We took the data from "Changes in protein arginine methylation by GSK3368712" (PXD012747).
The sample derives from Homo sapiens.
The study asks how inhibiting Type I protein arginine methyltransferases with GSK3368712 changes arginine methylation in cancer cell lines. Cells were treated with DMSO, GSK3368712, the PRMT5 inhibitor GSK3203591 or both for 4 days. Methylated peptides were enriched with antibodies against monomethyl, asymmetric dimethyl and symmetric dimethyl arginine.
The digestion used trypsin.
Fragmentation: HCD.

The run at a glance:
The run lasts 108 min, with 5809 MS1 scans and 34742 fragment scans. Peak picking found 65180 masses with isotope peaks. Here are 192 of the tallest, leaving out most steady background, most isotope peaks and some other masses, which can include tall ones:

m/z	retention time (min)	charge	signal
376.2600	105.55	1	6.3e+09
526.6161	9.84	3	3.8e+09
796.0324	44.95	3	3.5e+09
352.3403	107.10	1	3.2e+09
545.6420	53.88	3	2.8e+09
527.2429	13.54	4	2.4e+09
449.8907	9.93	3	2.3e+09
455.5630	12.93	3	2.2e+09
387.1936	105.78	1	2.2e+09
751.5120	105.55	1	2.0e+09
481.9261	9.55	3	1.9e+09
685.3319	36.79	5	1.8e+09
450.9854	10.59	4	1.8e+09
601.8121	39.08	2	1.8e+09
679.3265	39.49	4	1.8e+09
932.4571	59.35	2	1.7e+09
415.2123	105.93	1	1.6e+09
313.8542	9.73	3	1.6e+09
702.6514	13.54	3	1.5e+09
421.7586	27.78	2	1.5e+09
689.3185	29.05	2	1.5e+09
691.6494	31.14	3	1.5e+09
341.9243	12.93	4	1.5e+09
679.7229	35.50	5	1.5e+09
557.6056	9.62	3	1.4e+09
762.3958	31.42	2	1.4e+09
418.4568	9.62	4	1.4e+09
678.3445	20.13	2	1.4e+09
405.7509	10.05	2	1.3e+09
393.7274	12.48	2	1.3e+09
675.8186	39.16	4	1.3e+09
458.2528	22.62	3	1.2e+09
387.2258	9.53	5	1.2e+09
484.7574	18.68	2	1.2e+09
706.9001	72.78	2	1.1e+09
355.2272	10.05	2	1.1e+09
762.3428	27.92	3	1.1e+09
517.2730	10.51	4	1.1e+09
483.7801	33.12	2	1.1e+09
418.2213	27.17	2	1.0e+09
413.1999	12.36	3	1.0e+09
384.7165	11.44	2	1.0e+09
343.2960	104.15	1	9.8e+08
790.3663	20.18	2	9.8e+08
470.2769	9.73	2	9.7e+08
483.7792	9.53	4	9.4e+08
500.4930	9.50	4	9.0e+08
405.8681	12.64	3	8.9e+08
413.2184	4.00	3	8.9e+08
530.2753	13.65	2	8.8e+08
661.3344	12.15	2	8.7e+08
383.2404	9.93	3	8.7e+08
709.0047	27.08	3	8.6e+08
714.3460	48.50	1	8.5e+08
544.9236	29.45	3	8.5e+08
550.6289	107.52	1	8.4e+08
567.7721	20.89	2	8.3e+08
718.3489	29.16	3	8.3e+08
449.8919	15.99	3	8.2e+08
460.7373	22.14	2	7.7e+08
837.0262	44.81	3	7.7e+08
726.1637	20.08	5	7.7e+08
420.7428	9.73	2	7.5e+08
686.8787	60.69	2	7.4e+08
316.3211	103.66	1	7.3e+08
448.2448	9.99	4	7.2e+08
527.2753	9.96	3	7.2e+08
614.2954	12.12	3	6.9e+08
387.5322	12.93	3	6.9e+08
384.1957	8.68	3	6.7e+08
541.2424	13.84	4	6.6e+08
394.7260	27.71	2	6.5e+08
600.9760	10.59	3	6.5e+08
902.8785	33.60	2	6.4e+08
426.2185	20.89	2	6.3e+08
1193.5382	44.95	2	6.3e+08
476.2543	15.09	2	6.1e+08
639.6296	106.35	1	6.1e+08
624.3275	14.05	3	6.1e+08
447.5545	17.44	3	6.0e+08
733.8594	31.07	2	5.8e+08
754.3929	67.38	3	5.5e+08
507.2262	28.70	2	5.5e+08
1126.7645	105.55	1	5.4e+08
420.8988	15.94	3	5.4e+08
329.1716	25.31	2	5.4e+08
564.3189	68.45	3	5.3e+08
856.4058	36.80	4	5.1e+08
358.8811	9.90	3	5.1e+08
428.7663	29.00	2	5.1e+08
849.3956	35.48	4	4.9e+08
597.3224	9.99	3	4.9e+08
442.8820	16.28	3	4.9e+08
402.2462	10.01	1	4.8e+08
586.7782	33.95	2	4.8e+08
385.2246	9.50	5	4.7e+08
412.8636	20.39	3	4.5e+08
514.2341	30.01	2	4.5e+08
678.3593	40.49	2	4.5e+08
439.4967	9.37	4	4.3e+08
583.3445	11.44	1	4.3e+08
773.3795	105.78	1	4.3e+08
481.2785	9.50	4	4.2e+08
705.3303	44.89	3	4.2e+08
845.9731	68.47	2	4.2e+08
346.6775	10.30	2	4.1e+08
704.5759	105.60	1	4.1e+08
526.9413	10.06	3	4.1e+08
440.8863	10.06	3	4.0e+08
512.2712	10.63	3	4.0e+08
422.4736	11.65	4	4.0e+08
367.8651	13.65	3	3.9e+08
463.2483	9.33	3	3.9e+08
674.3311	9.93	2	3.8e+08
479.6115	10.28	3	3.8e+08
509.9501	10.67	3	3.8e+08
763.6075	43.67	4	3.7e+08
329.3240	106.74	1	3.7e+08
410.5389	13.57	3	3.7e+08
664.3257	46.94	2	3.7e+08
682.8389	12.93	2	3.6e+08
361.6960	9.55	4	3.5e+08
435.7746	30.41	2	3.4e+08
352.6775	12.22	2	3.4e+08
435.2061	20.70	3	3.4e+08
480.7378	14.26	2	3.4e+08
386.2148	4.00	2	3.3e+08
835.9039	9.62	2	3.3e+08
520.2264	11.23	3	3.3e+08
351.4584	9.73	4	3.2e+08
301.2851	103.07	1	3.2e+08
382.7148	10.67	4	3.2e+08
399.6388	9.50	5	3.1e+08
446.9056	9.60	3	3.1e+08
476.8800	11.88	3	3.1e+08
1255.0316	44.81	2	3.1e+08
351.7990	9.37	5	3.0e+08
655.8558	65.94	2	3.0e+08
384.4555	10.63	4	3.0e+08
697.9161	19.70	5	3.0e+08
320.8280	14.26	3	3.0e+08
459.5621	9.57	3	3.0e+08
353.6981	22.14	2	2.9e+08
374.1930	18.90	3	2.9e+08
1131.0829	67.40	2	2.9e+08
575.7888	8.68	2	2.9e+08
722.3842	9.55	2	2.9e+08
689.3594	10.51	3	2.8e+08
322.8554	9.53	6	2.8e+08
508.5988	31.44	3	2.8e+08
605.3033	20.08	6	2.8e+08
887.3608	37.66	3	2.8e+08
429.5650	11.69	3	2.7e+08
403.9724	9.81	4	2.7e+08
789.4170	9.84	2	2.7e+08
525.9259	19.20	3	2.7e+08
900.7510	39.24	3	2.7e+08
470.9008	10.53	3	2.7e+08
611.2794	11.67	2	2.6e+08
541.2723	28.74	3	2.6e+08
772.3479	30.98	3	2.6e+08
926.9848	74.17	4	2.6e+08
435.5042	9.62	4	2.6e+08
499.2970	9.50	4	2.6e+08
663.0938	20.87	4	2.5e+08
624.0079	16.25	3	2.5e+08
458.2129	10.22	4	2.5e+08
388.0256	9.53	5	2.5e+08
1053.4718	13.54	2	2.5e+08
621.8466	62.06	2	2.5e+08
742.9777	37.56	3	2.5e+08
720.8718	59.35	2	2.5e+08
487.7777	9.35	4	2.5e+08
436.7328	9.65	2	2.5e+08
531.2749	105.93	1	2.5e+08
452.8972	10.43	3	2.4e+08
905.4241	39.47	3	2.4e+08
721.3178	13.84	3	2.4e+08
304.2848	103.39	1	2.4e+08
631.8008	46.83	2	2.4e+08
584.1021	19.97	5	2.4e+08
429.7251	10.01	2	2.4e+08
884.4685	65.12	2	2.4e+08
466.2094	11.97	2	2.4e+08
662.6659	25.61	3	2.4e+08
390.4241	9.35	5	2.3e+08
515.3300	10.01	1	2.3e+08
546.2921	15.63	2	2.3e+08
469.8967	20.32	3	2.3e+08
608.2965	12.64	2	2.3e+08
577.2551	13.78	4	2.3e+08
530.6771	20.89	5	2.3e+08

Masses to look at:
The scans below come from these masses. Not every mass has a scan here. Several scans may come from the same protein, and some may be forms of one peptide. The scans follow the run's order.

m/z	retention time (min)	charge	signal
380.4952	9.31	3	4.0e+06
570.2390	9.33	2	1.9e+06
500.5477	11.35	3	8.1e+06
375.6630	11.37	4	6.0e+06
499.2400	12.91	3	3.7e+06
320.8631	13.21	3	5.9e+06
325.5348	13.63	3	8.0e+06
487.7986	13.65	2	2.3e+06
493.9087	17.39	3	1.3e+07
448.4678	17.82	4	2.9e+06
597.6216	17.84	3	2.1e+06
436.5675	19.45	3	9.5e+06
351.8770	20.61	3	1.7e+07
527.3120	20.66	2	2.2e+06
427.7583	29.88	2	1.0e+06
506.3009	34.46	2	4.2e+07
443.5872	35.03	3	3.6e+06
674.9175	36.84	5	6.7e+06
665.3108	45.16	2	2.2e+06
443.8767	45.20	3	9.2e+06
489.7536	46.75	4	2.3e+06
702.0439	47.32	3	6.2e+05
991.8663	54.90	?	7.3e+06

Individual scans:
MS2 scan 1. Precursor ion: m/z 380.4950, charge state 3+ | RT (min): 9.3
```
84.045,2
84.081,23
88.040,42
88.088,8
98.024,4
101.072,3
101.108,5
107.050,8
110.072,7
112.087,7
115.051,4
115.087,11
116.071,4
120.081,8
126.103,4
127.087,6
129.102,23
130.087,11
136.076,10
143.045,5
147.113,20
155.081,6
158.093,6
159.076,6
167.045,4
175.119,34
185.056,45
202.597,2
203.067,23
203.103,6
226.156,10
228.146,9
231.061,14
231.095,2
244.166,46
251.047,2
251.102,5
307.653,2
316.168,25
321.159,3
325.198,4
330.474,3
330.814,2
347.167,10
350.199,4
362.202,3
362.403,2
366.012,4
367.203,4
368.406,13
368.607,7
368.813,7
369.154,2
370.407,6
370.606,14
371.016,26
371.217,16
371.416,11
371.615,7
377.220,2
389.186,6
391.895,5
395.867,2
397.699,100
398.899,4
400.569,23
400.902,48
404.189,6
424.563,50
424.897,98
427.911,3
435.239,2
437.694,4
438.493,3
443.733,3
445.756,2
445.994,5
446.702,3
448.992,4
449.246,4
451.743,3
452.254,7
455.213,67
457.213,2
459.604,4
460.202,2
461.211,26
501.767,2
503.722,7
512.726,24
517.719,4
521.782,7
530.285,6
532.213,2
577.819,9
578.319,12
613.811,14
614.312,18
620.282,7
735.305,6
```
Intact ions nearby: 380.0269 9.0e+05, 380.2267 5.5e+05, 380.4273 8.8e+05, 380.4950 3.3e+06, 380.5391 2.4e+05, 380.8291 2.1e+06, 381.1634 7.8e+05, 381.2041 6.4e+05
Sequence: DDDYR(+14.02)GGGDR
Assignment confidence: 99%
Protein: Eukaryotic translation initiation factor 4B (EIF4B, P23588)
Marked peaks: 88.04 (a1) | 112.09 (imm R-NH3) | 136.08 (imm Y) | 158.09 (y1-NH3) | 175.12 (y1) | 202.60 (y4(2+)) | 203.07 (a2) | 231.06 (b2) | 307.65 (y6-NH3(2+)) | 316.17 (y6(2+)) | 347.17 (y3) | 389.19 (y7-NH3(2+)) | 397.70 (y7(2+)) | 404.19 (y4) | 446.70 (y8-NH3(2+)) | 455.21 (y8(2+)) | 461.21 (y5) | 503.72 (y9-H2O(2+)) | 512.73 (y9(2+))

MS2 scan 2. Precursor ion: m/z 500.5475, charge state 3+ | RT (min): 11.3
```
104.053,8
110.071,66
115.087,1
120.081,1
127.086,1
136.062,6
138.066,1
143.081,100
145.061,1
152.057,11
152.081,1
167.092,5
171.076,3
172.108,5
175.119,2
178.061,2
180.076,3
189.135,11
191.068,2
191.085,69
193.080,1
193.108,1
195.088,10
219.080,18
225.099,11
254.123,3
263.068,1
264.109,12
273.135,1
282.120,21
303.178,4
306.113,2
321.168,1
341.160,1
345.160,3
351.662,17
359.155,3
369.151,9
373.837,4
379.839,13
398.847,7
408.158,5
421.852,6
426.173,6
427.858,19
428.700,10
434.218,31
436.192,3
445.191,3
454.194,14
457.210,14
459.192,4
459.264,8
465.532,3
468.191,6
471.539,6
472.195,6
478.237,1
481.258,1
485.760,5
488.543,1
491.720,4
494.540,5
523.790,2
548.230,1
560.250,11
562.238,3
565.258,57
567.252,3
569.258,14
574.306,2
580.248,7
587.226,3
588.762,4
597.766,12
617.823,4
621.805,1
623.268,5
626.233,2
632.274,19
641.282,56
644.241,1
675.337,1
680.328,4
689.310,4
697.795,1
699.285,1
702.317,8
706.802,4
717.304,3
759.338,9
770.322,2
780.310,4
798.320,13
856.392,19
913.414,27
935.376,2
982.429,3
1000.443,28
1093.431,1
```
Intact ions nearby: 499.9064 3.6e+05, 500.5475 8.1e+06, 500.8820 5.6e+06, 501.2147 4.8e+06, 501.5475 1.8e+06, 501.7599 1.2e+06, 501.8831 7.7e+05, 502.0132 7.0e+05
Sequence: SMSGHSGPGHMMNR(+14.02)
Assignment confidence: 99%
Protein: Scaffold attachment factor B1 (SAFB, Q15424)
Marked peaks: 104.05 (imm M) | 110.07 (imm H) | 145.06 (int(SG)) | 167.09 (int(GH-CO)) | 172.11 (y1-NH3) | 189.14 (y1) | 191.09 (a2) | 195.09 (int(GH)) | 219.08 (b2) | 225.10 (int(HS)) | 264.11 (int(SGH-H2O)) | 282.12 (int(SGH)) | 303.18 (y2) | 306.11 (b3) | 351.66 (y5(2+)) | 369.15 (int(SGHS)) | 398.85 (y11(3+)) | 427.86 (y12(3+)) | 428.70 (y7(2+)) | 434.22 (y3) | 457.21 (y8(2+)) | 459.19 (b10-H2O(2+)) | 468.19 (b10(2+)) | 471.54 (y13(3+)) | 491.72 (y9-H2O(2+)) | 494.54 (precursor-H2O(3+)) | 548.23 (y4-NH3) | 560.25 (y10-H2O(2+)) | 565.26 (y4) | 569.26 (y10(2+)) | 587.23 (b6) | 588.76 (y11-H2O(2+)) | 597.77 (y11(2+)) | 626.23 (b7-H2O) | 632.27 (y12-H2O(2+)) | 641.28 (y12(2+)) | 644.24 (b7) | 697.80 (y13-H2O(2+)) | 702.32 (y5) | 706.80 (y13(2+)) | 759.34 (y6) | 770.32 (a9) | 780.31 (b9-H2O) | 798.32 (b9) | 856.39 (y7) | 913.41 (y8) | 935.38 (b10) | 982.43 (y9-H2O) | 1000.44 (y9)

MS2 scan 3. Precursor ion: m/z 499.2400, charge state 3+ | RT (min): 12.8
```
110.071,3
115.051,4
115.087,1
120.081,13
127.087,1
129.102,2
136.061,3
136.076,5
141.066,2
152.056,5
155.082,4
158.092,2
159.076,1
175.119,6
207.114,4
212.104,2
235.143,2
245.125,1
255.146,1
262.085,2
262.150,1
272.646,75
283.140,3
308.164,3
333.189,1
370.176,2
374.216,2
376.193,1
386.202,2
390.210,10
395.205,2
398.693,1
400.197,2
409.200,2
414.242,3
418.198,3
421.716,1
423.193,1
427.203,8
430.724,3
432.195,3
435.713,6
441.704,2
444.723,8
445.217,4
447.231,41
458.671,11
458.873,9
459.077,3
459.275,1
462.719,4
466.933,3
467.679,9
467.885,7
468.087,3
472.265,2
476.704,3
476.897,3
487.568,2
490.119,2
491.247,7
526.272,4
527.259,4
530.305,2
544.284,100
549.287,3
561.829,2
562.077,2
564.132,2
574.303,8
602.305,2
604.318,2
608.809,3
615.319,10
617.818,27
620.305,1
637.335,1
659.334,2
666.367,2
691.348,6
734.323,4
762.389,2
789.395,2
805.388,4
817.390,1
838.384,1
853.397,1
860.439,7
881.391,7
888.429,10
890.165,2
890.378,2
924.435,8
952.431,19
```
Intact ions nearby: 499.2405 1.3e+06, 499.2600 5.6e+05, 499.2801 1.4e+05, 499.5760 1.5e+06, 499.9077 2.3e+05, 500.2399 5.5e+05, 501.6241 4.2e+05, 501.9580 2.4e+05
Sequence: GGM(+15.99)SGR(+28.03)GSFAPGGASR
Assignment confidence: 85%
Protein: Scaffold attachment factor B1 (SAFB, Q15424)
Marked peaks: 115.05 (b2) | 120.08 (imm F) | 127.09 (int(PG-CO)) | 141.07 (int(AS-H2O)) | 155.08 (int(PG)) | 158.09 (y1-NH3) | 159.08 (int(AS)) | 175.12 (y1) | 212.10 (int(PGG)) | 245.13 (y2-NH3) | 262.09 (b3) | 262.15 (y2) | 272.65 (y6(2+)) | 283.14 (int(APGG)) | 308.16 (y7(2+)) | 333.19 (y3) | 390.21 (y4) | 432.20 (b9-H2O(2+)) | 444.72 (y10-H2O(2+)) | 445.22 (y10-NH3(2+)) | 447.23 (y5) | 526.27 (y6-H2O) | 527.26 (y6-NH3) | 544.28 (y6) | 574.30 (y12(2+)) | 608.81 (y13-H2O(2+)) | 615.32 (y7) | 617.82 (y13(2+)) | 734.32 (b8) | 762.39 (y8) | 817.39 (b9-CH4SO) | 853.40 (a9) | 881.39 (b9) | 888.43 (y10-H2O) | 924.44 (a10) | 952.43 (b10)

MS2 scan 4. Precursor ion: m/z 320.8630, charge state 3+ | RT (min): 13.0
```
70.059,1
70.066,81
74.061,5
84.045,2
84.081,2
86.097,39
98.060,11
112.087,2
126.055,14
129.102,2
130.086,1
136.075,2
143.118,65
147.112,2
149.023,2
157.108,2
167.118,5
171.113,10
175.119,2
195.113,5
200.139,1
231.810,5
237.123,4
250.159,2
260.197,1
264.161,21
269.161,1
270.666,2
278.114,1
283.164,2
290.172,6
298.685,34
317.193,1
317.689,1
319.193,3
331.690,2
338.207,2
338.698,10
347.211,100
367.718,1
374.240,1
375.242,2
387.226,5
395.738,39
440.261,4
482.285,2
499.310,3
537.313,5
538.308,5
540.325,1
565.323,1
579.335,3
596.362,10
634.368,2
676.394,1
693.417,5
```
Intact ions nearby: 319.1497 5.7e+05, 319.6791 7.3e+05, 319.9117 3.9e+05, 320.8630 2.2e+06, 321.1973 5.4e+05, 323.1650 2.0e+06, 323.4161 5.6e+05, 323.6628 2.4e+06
Sequence: GLPPPPR(+14.02)GR
Assignment confidence: 85%
Protein: a variant or close relative of Scaffold attachment factor B1 (SAFB, Q15424)
Marked peaks: 70.07 (imm P) | 86.10 (imm L/I) | 112.09 (imm R-NH3) | 143.12 (a2) | 157.11 (y1-H2O) | 167.12 (int(PP-CO)) | 171.11 (b2) | 175.12 (y1) | 195.11 (int(PP)) | 231.81 (y6(3+)) | 250.16 (y4(2+)) | 264.16 (y7(3+)) | 290.17 (y5-NH3(2+)) | 298.69 (y5(2+)) | 338.70 (y6-NH3(2+)) | 347.21 (y6(2+)) | 387.23 (y7-NH3(2+)) | 395.74 (y7(2+)) | 482.29 (y4-NH3) | 499.31 (y4) | 579.34 (y5-NH3) | 596.36 (y5) | 676.39 (y6-NH3) | 693.42 (y6)

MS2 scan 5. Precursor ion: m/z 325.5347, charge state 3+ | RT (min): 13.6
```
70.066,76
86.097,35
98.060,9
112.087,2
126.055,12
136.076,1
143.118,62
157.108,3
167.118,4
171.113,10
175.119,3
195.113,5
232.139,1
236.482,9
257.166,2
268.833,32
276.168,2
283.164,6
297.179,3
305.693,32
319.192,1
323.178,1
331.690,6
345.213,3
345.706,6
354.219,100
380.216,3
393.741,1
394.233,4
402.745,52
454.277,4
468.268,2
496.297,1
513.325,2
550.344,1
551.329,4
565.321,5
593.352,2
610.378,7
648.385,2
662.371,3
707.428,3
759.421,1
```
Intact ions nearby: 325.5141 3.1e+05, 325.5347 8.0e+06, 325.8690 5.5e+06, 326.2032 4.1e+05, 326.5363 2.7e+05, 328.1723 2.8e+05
Compared with scan 4, the neutral mass is about 14.02 Da heavier. Shared peaks include that scan's b2 and y1. Shifted by that mass, divided by the ion's charge: that scan's y4 to 513.33, y4(2+) to 257.17, y5 to 610.38, y5(2+) to 305.69, y6 to 707.43.
Sequence: GLPPPPR(+28.03)GR
Assignment confidence: 90%
Protein: a variant or close relative of Scaffold attachment factor B1 (SAFB, Q15424)
Marked peaks: 70.07 (imm P) | 86.10 (imm L/I) | 112.09 (imm R-NH3) | 143.12 (a2) | 157.11 (y1-H2O) | 167.12 (int(PP-CO)) | 171.11 (b2) | 175.12 (y1) | 195.11 (int(PP)) | 232.14 (y2) | 236.48 (y6(3+)) | 257.17 (y4(2+)) | 268.83 (y7(3+)) | 297.18 (y5-NH3(2+)) | 305.69 (y5(2+)) | 345.71 (y6-NH3(2+)) | 354.22 (y6(2+)) | 394.23 (y7-NH3(2+)) | 402.75 (y7(2+)) | 496.30 (y4-NH3) | 513.33 (y4) | 593.35 (y5-NH3) | 610.38 (y5) | 707.43 (y6)

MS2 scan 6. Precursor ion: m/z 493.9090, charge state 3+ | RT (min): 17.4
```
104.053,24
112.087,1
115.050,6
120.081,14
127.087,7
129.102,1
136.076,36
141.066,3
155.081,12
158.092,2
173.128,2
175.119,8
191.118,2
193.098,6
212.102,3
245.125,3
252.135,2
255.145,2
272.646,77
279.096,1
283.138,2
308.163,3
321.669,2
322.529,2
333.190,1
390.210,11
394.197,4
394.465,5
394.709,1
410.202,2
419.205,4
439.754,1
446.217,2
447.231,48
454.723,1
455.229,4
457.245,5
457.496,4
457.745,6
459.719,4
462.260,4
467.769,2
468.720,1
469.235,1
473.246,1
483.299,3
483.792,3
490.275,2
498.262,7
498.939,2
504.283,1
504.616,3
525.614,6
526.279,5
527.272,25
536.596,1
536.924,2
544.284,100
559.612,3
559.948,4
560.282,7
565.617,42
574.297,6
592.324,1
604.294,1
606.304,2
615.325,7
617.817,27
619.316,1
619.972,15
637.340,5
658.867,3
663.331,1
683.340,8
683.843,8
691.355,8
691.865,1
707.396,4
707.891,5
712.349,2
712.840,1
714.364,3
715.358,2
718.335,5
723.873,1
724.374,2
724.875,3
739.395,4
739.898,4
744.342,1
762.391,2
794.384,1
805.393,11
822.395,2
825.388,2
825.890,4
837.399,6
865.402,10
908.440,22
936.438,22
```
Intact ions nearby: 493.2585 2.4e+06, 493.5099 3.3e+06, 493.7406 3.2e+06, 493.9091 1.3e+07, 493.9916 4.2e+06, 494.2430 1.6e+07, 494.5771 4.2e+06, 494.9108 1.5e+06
Compared with scan 3, this peptide measures about 15.99 Da lighter. Recurring here: that scan's y5, y6, y6(2+), y7, y7(2+), y8, y12(2+) and y13(2+). Shifted by that mass: that scan's b8 to 718.34, b9 to 865.40, b10 to 936.44.
Sequence: GGMSGR(+28.03)GSFAPGGASR
Assignment confidence: 80%
Protein: Scaffold attachment factor B1 (SAFB, Q15424), if the peptide is right
Marked peaks: 104.05 (imm M) | 112.09 (imm R-NH3) | 115.05 (b2) | 120.08 (imm F) | 127.09 (int(PG-CO)) | 155.08 (int(PG)) | 158.09 (y1-NH3) | 175.12 (y1) | 212.10 (int(PGG)) | 245.13 (y2-NH3) | 272.65 (y6(2+)) | 308.16 (y7(2+)) | 333.19 (y3) | 390.21 (y4) | 447.23 (y5) | 459.72 (b10-H2O(2+)) | 468.72 (b10(2+)) | 526.28 (y6-H2O) | 544.28 (y6) | 574.30 (y12(2+)) | 615.33 (y7) | 617.82 (y13(2+)) | 683.34 (y14(2+)) | 683.84 (y14(2+) 13C) | 718.34 (b8) | 762.39 (y8) | 837.40 (a9) | 865.40 (b9) | 908.44 (a10) | 936.44 (b10)

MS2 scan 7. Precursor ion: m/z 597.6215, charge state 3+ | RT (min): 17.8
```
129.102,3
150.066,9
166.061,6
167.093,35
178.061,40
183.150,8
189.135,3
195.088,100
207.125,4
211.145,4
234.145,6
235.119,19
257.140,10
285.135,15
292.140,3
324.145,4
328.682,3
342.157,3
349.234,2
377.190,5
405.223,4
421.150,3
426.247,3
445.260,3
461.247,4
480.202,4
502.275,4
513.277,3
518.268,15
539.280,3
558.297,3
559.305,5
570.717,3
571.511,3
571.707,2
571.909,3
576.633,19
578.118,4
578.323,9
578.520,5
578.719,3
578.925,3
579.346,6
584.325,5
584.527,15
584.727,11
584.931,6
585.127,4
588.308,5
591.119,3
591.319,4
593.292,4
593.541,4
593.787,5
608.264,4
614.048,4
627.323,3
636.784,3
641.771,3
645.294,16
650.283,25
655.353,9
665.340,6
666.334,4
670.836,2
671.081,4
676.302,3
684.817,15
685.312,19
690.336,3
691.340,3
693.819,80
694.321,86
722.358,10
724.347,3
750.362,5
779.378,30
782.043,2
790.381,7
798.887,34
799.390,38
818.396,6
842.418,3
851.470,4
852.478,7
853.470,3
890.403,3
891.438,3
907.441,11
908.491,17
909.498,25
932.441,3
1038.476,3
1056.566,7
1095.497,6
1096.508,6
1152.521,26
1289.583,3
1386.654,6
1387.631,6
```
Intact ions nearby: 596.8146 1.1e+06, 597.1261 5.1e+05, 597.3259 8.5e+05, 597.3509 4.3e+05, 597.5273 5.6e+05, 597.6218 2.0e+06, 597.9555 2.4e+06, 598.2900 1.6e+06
Sequence: GHPIPHGGMQGGFGGQSR(+14.02)
Assignment confidence: 99%
Protein: Scaffold attachment factor B1 (SAFB, Q15424)
Marked peaks: 167.09 (a2) | 183.15 (int(PI-CO)) | 189.14 (y1) | 195.09 (b2) | 207.13 (int(HP-CO)) | 211.15 (int(PI)) | 235.12 (int(HP)) | 292.14 (b3) | 377.19 (b8(2+)) | 405.22 (b4) | 461.25 (y4) | 480.20 (int(PHGGM)) | 502.28 (b5) | 518.27 (y5) | 608.26 (int(PHGGMQ)) | 636.78 (y13-NH3(2+)) | 645.29 (y13(2+)) | 665.34 (y6) | 684.82 (y14-H2O(2+)) | 685.31 (b15-H2O(2+)) | 693.82 (y14(2+)) | 694.32 (b15(2+)) | 722.36 (y7) | 750.36 (y15(2+)) | 779.38 (y8) | 790.38 (y16-NH3(2+)) | 798.89 (y16(2+)) | 799.39 (y16(2+) 13C) | 890.40 (y9-NH3) | 907.44 (y9) | 1038.48 (y10) | 1095.50 (y11) | 1096.51 (y11 13C) | 1152.52 (y12) | 1289.58 (y13) | 1387.63 (b15)

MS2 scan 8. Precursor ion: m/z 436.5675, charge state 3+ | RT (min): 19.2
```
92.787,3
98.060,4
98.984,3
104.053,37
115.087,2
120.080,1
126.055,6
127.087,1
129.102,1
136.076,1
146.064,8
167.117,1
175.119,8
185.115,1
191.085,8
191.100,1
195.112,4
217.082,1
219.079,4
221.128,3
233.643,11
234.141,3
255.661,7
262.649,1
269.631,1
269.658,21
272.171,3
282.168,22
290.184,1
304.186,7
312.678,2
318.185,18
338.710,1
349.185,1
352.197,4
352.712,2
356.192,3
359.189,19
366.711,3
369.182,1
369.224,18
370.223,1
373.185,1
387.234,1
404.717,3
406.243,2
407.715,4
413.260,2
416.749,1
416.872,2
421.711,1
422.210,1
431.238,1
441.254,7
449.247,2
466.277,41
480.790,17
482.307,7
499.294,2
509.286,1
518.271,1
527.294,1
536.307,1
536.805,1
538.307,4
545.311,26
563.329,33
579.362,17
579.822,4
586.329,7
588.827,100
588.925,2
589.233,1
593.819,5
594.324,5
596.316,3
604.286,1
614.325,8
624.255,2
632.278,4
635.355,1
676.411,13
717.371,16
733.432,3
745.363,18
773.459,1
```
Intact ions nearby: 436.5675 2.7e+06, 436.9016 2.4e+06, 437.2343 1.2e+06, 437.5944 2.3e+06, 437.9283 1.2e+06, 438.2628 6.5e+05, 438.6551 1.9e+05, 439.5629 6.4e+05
Sequence: MSEGR(+14.02)GLPPPPR
Assignment confidence: 99%
Protein: Scaffold attachment factor B1 (SAFB, Q15424)
Marked peaks: 104.05 (imm M) | 167.12 (int(PP-CO)) | 175.12 (y1) | 185.12 (y3(2+)) | 191.09 (a2) | 195.11 (int(PP)) | 217.08 (int(SE)) | 219.08 (b2) | 233.64 (y4(2+)) | 272.17 (y2) | 282.17 (y5(2+)) | 338.71 (y6(2+)) | 352.20 (y3-NH3) | 369.22 (y3) | 373.19 (b7(2+)) | 421.71 (b8(2+)) | 449.25 (y4-NH3) | 466.28 (y4) | 480.79 (y9(2+)) | 536.31 (y10-H2O(2+)) | 536.81 (y10-H2O(2+) 13C) | 545.31 (y10(2+)) | 563.33 (y5) | 579.82 (y11-H2O(2+)) | 588.83 (y11(2+)) | 604.29 (a6) | 632.28 (b6) | 676.41 (y6) | 717.37 (a7) | 733.43 (y7) | 745.36 (b7)

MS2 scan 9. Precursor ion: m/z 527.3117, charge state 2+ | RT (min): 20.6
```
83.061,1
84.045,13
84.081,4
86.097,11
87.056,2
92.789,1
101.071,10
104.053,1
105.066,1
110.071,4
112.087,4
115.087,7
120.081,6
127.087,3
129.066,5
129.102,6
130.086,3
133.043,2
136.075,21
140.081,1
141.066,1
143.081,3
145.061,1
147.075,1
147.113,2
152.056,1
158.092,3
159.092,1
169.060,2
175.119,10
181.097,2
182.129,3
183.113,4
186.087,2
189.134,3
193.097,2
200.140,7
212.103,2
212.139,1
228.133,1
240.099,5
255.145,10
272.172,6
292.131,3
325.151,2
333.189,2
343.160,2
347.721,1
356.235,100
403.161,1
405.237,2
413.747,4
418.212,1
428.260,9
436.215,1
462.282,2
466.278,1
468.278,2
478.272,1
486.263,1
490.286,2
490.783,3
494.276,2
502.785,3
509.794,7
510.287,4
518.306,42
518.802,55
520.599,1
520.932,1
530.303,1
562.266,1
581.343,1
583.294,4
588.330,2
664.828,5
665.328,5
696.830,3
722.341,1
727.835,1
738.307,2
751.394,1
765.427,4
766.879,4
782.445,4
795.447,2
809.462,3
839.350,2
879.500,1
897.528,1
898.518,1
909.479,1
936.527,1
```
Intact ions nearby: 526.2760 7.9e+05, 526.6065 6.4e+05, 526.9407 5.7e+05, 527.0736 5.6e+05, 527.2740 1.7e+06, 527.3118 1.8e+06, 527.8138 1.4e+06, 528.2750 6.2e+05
Sequence: QVDIR(+14.02)GVPR
Assignment confidence: 90%
Protein: Double-stranded RNA-specific adenosine deaminase (ADAR, P55265)
Marked peaks: 84.05 (imm Q-NH3) | 86.10 (imm L/I) | 101.07 (a1) | 112.09 (imm R-NH3) | 158.09 (y1-NH3) | 175.12 (y1) | 200.14 (a2) | 228.13 (b2) | 255.15 (y2-NH3) | 272.17 (y2) | 325.15 (b3-H2O) | 333.19 (b6-H2O(2+)) | 343.16 (b3) | 347.72 (y6-NH3(2+)) | 356.24 (y6(2+)) | 405.24 (y7-NH3(2+)) | 413.75 (y7(2+)) | 428.26 (y4) | 518.31 (precursor-H2O(2+)) | 518.80 (precursor-NH3(2+)) | 581.34 (y5-NH3) | 765.43 (b7-NH3) | 782.45 (b7) | 809.46 (y7-NH3) | 879.50 (b8)

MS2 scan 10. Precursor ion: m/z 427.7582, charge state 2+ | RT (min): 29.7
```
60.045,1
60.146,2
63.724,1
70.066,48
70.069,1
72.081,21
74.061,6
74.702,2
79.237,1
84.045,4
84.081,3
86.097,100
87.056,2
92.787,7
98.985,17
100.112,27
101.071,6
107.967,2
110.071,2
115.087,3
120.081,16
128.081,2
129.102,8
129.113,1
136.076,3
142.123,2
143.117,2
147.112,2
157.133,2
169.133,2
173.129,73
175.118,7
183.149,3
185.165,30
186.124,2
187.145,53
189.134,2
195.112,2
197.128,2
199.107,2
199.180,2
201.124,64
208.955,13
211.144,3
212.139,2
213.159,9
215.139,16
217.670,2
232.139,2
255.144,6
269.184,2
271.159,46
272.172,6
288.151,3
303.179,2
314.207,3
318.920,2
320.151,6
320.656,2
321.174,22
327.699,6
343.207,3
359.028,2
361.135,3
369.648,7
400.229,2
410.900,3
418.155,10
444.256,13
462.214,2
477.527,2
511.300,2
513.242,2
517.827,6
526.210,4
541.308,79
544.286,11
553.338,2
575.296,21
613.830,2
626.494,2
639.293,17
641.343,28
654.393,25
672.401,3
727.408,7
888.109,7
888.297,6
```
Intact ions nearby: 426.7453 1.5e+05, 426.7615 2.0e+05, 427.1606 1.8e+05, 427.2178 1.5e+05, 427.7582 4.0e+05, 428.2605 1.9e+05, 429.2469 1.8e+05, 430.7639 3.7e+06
Sequence: SILPTAPR
Assignment confidence: 98%
Protein: Eukaryotic translation initiation factor 4B (EIF4B, P23588)
Marked peaks: 60.05 (a1) | 70.07 (imm P) | 74.06 (imm T) | 86.10 (imm L/I) | 129.11 (imm R) | 173.13 (a2) | 175.12 (y1) | 183.15 (int(LP-CO)) | 199.11 (int(PT)) | 201.12 (b2) | 211.14 (int(LP)) | 255.14 (y2-NH3) | 271.16 (y5(2+)) | 272.17 (y2) | 314.21 (b3) | 327.70 (y6(2+)) | 343.21 (y3) | 444.26 (y4) | 541.31 (y5) | 654.39 (y6)

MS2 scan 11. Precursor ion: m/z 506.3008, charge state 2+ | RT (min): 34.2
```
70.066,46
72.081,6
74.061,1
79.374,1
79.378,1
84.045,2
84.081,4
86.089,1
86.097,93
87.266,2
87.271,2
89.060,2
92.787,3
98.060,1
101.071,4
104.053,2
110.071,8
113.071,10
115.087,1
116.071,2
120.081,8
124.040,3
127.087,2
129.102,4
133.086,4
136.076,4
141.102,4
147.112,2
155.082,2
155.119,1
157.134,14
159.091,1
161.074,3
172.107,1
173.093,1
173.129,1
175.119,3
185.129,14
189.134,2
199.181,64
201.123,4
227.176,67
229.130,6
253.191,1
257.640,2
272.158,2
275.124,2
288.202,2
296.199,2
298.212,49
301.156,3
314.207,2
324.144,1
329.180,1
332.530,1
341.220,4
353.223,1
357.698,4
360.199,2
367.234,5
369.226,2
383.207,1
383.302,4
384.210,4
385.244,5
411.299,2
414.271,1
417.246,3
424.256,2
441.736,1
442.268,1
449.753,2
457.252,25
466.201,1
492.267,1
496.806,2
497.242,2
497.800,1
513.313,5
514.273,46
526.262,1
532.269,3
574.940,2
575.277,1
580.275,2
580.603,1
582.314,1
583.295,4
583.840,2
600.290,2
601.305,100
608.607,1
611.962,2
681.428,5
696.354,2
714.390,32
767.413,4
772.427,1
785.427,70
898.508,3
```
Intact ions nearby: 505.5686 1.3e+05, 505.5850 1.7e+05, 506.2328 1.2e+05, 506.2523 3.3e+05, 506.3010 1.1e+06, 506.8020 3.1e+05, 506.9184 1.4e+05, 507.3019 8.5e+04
Sequence: LLALSGPGGGR(+14.02)
Assignment confidence: 99%
Protein: Pinin (PNN, Q9H307)
Marked peaks: 70.07 (imm P) | 86.10 (imm L/I) | 127.09 (int(GP-CO)) | 155.08 (int(GP)) | 157.13 (int(LA-CO)) | 172.11 (y1-NH3) | 173.13 (int(LS-CO)) | 185.13 (int(LA)) | 189.13 (y1) | 199.18 (a2) | 201.12 (int(LS)) | 227.18 (b2) | 229.13 (y5(2+)) | 257.64 (y6(2+)) | 272.16 (int(ALS)) | 298.21 (b3) | 301.16 (y7(2+)) | 329.18 (int(ALSG)) | 357.70 (y8(2+)) | 360.20 (y4) | 383.30 (a4) | 384.21 (y9-H2O(2+)) | 385.24 (int(LALS)) | 411.30 (b4) | 457.25 (y5) | 497.24 (y6-NH3) | 514.27 (y6) | 583.30 (y7-H2O) | 601.31 (y7) | 714.39 (y8) | 767.41 (y9-H2O) | 785.43 (y9) | 898.51 (y10)

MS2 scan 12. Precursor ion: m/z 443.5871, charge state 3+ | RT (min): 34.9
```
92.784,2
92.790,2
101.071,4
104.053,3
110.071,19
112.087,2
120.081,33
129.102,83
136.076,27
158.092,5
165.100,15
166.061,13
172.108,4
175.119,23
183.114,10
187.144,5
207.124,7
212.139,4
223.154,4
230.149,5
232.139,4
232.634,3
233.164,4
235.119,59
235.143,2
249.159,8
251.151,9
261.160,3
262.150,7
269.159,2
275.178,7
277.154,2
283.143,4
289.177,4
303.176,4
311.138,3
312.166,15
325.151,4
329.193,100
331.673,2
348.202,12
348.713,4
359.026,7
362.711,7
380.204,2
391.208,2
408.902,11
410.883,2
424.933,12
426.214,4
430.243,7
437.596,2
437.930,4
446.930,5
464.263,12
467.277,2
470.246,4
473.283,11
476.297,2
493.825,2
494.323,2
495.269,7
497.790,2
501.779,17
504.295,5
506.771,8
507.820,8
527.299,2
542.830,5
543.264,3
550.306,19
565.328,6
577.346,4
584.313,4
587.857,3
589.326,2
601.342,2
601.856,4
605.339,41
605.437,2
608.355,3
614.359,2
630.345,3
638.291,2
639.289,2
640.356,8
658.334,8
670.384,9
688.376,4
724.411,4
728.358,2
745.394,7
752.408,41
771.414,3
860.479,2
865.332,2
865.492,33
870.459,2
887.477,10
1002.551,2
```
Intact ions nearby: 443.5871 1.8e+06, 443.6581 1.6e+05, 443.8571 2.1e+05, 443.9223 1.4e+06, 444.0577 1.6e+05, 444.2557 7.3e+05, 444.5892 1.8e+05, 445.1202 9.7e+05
Sequence: TKPHLFYIPGR
Assignment confidence: 99%
Protein: Pinin (PNN, Q9H307)
Marked peaks: 110.07 (imm H) | 112.09 (imm R-NH3) | 120.08 (imm F) | 136.08 (imm Y) | 158.09 (y1-NH3) | 165.10 (y3(2+)) | 175.12 (y1) | 207.12 (int(PH-CO)) | 212.14 (b2-H2O) | 223.15 (int(HL-CO)) | 230.15 (b2) | 232.14 (y2) | 232.63 (b4(2+)) | 233.16 (int(LF-CO)) | 235.12 (int(PH)) | 249.16 (int(YI-CO)) | 251.15 (int(HL)) | 261.16 (int(LF)) | 277.15 (int(YI)) | 283.14 (int(FY-CO)) | 289.18 (b5(2+)) | 303.18 (y5(2+)) | 311.14 (int(FY)) | 312.17 (y3-NH3) | 329.19 (y3) | 348.20 (int(PHL)) | 362.71 (b6(2+)) | 464.26 (b4) | 476.30 (int(KPHL)) | 495.27 (int(PHLF)) | 501.78 (y8(2+)) | 550.31 (y9(2+)) | 577.35 (b5) | 605.34 (y5) | 614.36 (y10(2+)) | 658.33 (int(PHLFY)) | 724.41 (b6) | 752.41 (y6) | 771.41 (int(PHLFYI)) | 865.49 (y7) | 887.48 (b7) | 1002.55 (y8)

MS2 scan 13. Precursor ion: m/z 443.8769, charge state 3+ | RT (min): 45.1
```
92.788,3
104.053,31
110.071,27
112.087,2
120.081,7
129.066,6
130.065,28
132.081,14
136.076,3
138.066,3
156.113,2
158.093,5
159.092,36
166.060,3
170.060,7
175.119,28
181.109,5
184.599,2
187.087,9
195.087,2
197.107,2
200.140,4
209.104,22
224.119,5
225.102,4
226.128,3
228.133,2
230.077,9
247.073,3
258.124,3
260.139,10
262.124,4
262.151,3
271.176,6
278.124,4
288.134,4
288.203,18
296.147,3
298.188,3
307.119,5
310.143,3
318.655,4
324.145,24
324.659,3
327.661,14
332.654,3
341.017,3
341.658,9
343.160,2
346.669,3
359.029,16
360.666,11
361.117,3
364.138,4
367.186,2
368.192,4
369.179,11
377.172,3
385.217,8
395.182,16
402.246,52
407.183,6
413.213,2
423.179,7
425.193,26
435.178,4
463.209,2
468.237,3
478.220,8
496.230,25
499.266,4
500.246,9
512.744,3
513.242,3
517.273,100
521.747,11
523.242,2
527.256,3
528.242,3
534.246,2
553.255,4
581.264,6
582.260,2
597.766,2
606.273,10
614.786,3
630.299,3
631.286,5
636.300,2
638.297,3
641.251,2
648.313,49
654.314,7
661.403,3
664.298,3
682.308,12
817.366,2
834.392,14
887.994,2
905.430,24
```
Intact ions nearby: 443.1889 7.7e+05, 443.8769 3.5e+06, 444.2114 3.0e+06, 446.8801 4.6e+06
Sequence: TWHAWMDNIR
Assignment confidence: 99%
Protein: Valine--tRNA ligase (VARS1, P26640)
Marked peaks: 104.05 (imm M) | 110.07 (imm H) | 112.09 (imm R-NH3) | 158.09 (y1-NH3) | 159.09 (imm W) | 175.12 (y1) | 181.11 (int(HA-CO)) | 200.14 (int(NI-CO)) | 209.10 (int(HA)) | 228.13 (int(NI)) | 230.08 (int(DN)) | 247.07 (int(MD)) | 258.12 (int(AW)) | 260.14 (a2) | 271.18 (y2-NH3) | 288.13 (b2) | 288.20 (y2) | 324.15 (int(WH)) | 324.66 (y5(2+)) | 332.65 (b5-H2O(2+)) | 341.66 (b5(2+)) | 343.16 (int(DNI)) | 361.12 (int(MDN)) | 385.22 (y3-NH3) | 395.18 (int(WHA)) | 402.25 (y3) | 407.18 (b6(2+)) | 425.19 (b3) | 468.24 (a4) | 478.22 (b4-H2O) | 496.23 (b4) | 499.27 (y4-H2O) | 500.25 (y4-NH3) | 512.74 (y8-H2O(2+)) | 513.24 (y8-H2O(2+) 13C) | 517.27 (y4) | 521.75 (y8(2+)) | 581.26 (int(WHAW)) | 606.27 (y9-NH3(2+)) | 614.79 (y9(2+)) | 630.30 (y5-H2O) | 631.29 (y5-NH3) | 648.31 (y5) | 654.31 (a5) | 664.30 (b5-H2O) | 682.31 (b5) | 817.37 (y6-NH3) | 834.39 (y6) | 905.43 (y7)

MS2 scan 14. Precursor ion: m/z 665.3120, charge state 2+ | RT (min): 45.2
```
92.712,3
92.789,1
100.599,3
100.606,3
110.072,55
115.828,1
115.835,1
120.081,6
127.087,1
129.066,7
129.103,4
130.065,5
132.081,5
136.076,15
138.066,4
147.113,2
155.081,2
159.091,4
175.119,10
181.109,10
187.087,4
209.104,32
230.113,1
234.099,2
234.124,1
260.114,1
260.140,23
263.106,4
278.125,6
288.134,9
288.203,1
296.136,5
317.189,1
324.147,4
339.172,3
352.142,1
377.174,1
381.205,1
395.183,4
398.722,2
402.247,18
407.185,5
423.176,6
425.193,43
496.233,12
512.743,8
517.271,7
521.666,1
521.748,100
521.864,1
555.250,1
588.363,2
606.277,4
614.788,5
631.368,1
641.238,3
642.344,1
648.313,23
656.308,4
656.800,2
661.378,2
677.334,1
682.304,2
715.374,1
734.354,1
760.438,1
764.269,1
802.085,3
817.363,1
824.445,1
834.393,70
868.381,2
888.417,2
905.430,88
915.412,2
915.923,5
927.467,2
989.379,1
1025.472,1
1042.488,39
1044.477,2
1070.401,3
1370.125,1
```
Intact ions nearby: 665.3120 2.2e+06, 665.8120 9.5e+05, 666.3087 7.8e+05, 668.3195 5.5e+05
The same neutral mass as scan 13, at another charge and at about the same time. Recurring here: that scan's y2, y3, y4, y5, y6, y7, y8(2+) and y9(2+).
Sequence: TWHAWMDNIR
Assignment confidence: 99%
Protein: Valine--tRNA ligase (VARS1, P26640)
Marked peaks: 110.07 (imm H) | 159.09 (imm W) | 175.12 (y1) | 181.11 (int(HA-CO)) | 209.10 (int(HA)) | 260.14 (a2) | 288.13 (b2) | 288.20 (y2) | 324.15 (int(WH)) | 395.18 (int(WHA)) | 402.25 (y3) | 425.19 (b3) | 496.23 (b4) | 512.74 (y8-H2O(2+)) | 517.27 (y4) | 521.75 (y8(2+)) | 606.28 (y9-NH3(2+)) | 614.79 (y9(2+)) | 648.31 (y5) | 656.31 (precursor-H2O(2+)) | 656.80 (precursor-NH3(2+)) | 682.30 (b5) | 817.36 (y6-NH3) | 834.39 (y6) | 905.43 (y7) | 1025.47 (y8-NH3) | 1042.49 (y8)

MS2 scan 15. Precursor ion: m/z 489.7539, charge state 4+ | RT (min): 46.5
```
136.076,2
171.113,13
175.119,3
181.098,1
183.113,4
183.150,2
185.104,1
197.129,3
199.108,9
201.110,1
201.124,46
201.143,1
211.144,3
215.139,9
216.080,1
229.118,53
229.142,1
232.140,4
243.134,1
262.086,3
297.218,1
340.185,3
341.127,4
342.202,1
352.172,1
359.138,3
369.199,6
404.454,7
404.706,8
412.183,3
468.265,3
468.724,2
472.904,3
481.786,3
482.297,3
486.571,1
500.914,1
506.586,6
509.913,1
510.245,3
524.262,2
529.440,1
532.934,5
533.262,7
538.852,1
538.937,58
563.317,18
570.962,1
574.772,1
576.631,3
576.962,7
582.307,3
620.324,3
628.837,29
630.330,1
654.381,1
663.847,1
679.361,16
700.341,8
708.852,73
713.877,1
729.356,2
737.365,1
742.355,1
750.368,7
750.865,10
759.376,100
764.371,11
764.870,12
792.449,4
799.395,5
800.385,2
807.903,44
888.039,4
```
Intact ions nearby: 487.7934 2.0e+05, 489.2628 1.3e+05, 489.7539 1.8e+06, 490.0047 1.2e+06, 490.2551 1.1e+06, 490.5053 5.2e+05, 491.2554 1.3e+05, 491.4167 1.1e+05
Sequence: VELPTC(+57.02)MYR(+14.02)LPNVHGR
Assignment confidence: 99%
Protein: Aminoacyl tRNA synthase complex-interacting multifunctional protein 2 (AIMP2, Q13155)
Marked peaks: 136.08 (imm Y) | 171.11 (int(PT-CO)) | 175.12 (y1) | 181.10 (int(PT-H2O)) | 183.15 (int(LP-CO)) | 185.10 (y3(2+)) | 199.11 (int(PT)) | 201.12 (a2) | 211.14 (int(LP)) | 215.14 (int(EL-CO)) | 229.12 (b2) | 232.14 (y2) | 243.13 (int(EL)) | 262.09 (int(TC(+57.02))) | 340.19 (y6(2+)) | 341.13 (int(PTC(+57.02)-H2O)) | 342.20 (b3) | 352.17 (y3-NH3) | 359.14 (int(PTC(+57.02))) | 369.20 (y3) | 404.45 (y13(4+)) | 404.71 (y13(4+) 13C) | 468.27 (y4) | 472.90 (y11(3+)) | 481.79 (y8(2+)) | 506.59 (y12(3+)) | 538.94 (y13(3+)) | 563.32 (y9(2+)) | 576.63 (y14(3+)) | 582.31 (y5) | 620.32 (y10-NH3(2+)) | 628.84 (y10(2+)) | 679.36 (y6) | 708.85 (y11(2+)) | 750.37 (y12-H2O(2+)) | 750.87 (y12-NH3(2+)) | 759.38 (y12(2+)) | 792.45 (y7) | 799.40 (y13-NH3(2+)) | 807.90 (y13(2+))

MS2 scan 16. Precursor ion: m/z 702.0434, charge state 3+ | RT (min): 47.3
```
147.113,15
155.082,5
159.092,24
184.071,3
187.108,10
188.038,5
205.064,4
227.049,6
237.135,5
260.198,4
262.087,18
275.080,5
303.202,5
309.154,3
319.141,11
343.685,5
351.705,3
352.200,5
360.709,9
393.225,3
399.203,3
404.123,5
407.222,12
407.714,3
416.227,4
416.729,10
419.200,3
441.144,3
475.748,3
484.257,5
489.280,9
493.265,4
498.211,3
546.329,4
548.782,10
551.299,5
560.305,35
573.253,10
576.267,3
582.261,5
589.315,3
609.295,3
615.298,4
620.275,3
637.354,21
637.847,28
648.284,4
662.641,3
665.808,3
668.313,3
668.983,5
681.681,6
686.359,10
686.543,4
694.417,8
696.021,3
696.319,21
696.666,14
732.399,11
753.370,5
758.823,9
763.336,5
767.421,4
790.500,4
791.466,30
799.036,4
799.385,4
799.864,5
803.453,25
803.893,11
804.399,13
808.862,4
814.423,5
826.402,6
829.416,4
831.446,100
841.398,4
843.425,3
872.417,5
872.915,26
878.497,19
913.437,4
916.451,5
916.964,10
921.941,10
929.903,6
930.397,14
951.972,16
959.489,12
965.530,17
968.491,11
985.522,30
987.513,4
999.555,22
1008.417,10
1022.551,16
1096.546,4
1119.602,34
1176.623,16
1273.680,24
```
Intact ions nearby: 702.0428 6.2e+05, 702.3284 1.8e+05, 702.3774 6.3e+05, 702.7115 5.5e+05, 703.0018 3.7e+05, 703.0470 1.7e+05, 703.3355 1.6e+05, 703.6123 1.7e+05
Sequence: QLR(+14.02)YQQPGPGSSPSSFLLK
Assignment confidence: 99%
Protein: Double-stranded RNA-specific adenosine deaminase (ADAR, P55265)
Marked peaks: 147.11 (y1) | 155.08 (int(PG)) | 260.20 (y2) | 309.15 (int(PGPG)) | 343.69 (b5-NH3(2+)) | 352.20 (b5(2+)) | 407.22 (b6-H2O(2+)) | 407.71 (b6-NH3(2+)) | 416.23 (b6(2+)) | 484.26 (b8-H2O(2+)) | 493.27 (b8(2+)) | 551.30 (y11-H2O(2+)) | 560.31 (y11(2+)) | 686.36 (b5-NH3) | 694.42 (y6) | 791.47 (y7) | 803.45 (a6) | 814.42 (b6-NH3) | 831.45 (b6) | 878.50 (y8) | 965.53 (y9) | 968.49 (b8-NH3) | 985.52 (b8) | 1022.55 (y10) | 1119.60 (y11) | 1176.62 (y12) | 1273.68 (y13)

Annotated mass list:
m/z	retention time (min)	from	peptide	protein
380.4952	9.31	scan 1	DDDYR(+14.02)GGGDR	EIF4B
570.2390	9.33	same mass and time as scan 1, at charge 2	DDDYR(+14.02)GGGDR	EIF4B
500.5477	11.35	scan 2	SMSGHSGPGHMMNR(+14.02)	SAFB
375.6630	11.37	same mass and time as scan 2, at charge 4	SMSGHSGPGHMMNR(+14.02)	SAFB
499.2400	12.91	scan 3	GGM(+15.99)SGR(+28.03)GSFAPGGASR	SAFB
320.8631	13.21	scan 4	GLPPPPR(+14.02)GR	a variant or close relative of SAFB
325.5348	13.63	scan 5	GLPPPPR(+28.03)GR	a variant or close relative of SAFB
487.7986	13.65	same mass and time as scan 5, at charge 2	GLPPPPR(+28.03)GR	a variant or close relative of SAFB
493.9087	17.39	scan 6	GGMSGR(+28.03)GSFAPGGASR (uncertain)	SAFB, if the peptide is right
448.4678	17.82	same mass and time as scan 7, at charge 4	GHPIPHGGMQGGFGGQSR(+14.02)	SAFB
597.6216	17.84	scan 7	GHPIPHGGMQGGFGGQSR(+14.02)	SAFB
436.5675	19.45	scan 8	MSEGR(+14.02)GLPPPPR	SAFB
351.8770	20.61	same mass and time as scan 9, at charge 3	QVDIR(+14.02)GVPR	ADAR
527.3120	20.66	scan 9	QVDIR(+14.02)GVPR	ADAR
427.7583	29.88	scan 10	SILPTAPR	EIF4B
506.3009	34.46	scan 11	LLALSGPGGGR(+14.02)	PNN
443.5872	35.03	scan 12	TKPHLFYIPGR	PNN
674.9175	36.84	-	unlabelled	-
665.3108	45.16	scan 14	TWHAWMDNIR	VARS1
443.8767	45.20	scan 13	TWHAWMDNIR	VARS1
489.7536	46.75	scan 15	VELPTC(+57.02)MYR(+14.02)LPNVHGR	AIMP2
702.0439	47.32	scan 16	QLR(+14.02)YQQPGPGSSPSSFLLK	ADAR
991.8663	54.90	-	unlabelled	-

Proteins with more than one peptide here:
- Scans 1 and 10: 2 peptides of Eukaryotic translation initiation factor 4B (EIF4B, P23588). These scans cover residues 71-78 and 288-297 of its 611 residues.
- Scans 2, 3, 4, 5, 7 and 8: 5 peptides of Scaffold attachment factor B1 (SAFB, Q15424) or of its close relatives. Scan 6 may belong here too.
- Scans 9 and 16: 2 peptides of Double-stranded RNA-specific adenosine deaminase (ADAR, P55265). These scans cover residues 24-42 and 87-95 of its 1226 residues.
- Scans 11 and 12: 2 peptides of Pinin (PNN, Q9H307). These scans cover residues 44-54 and 237-247 of its 717 residues.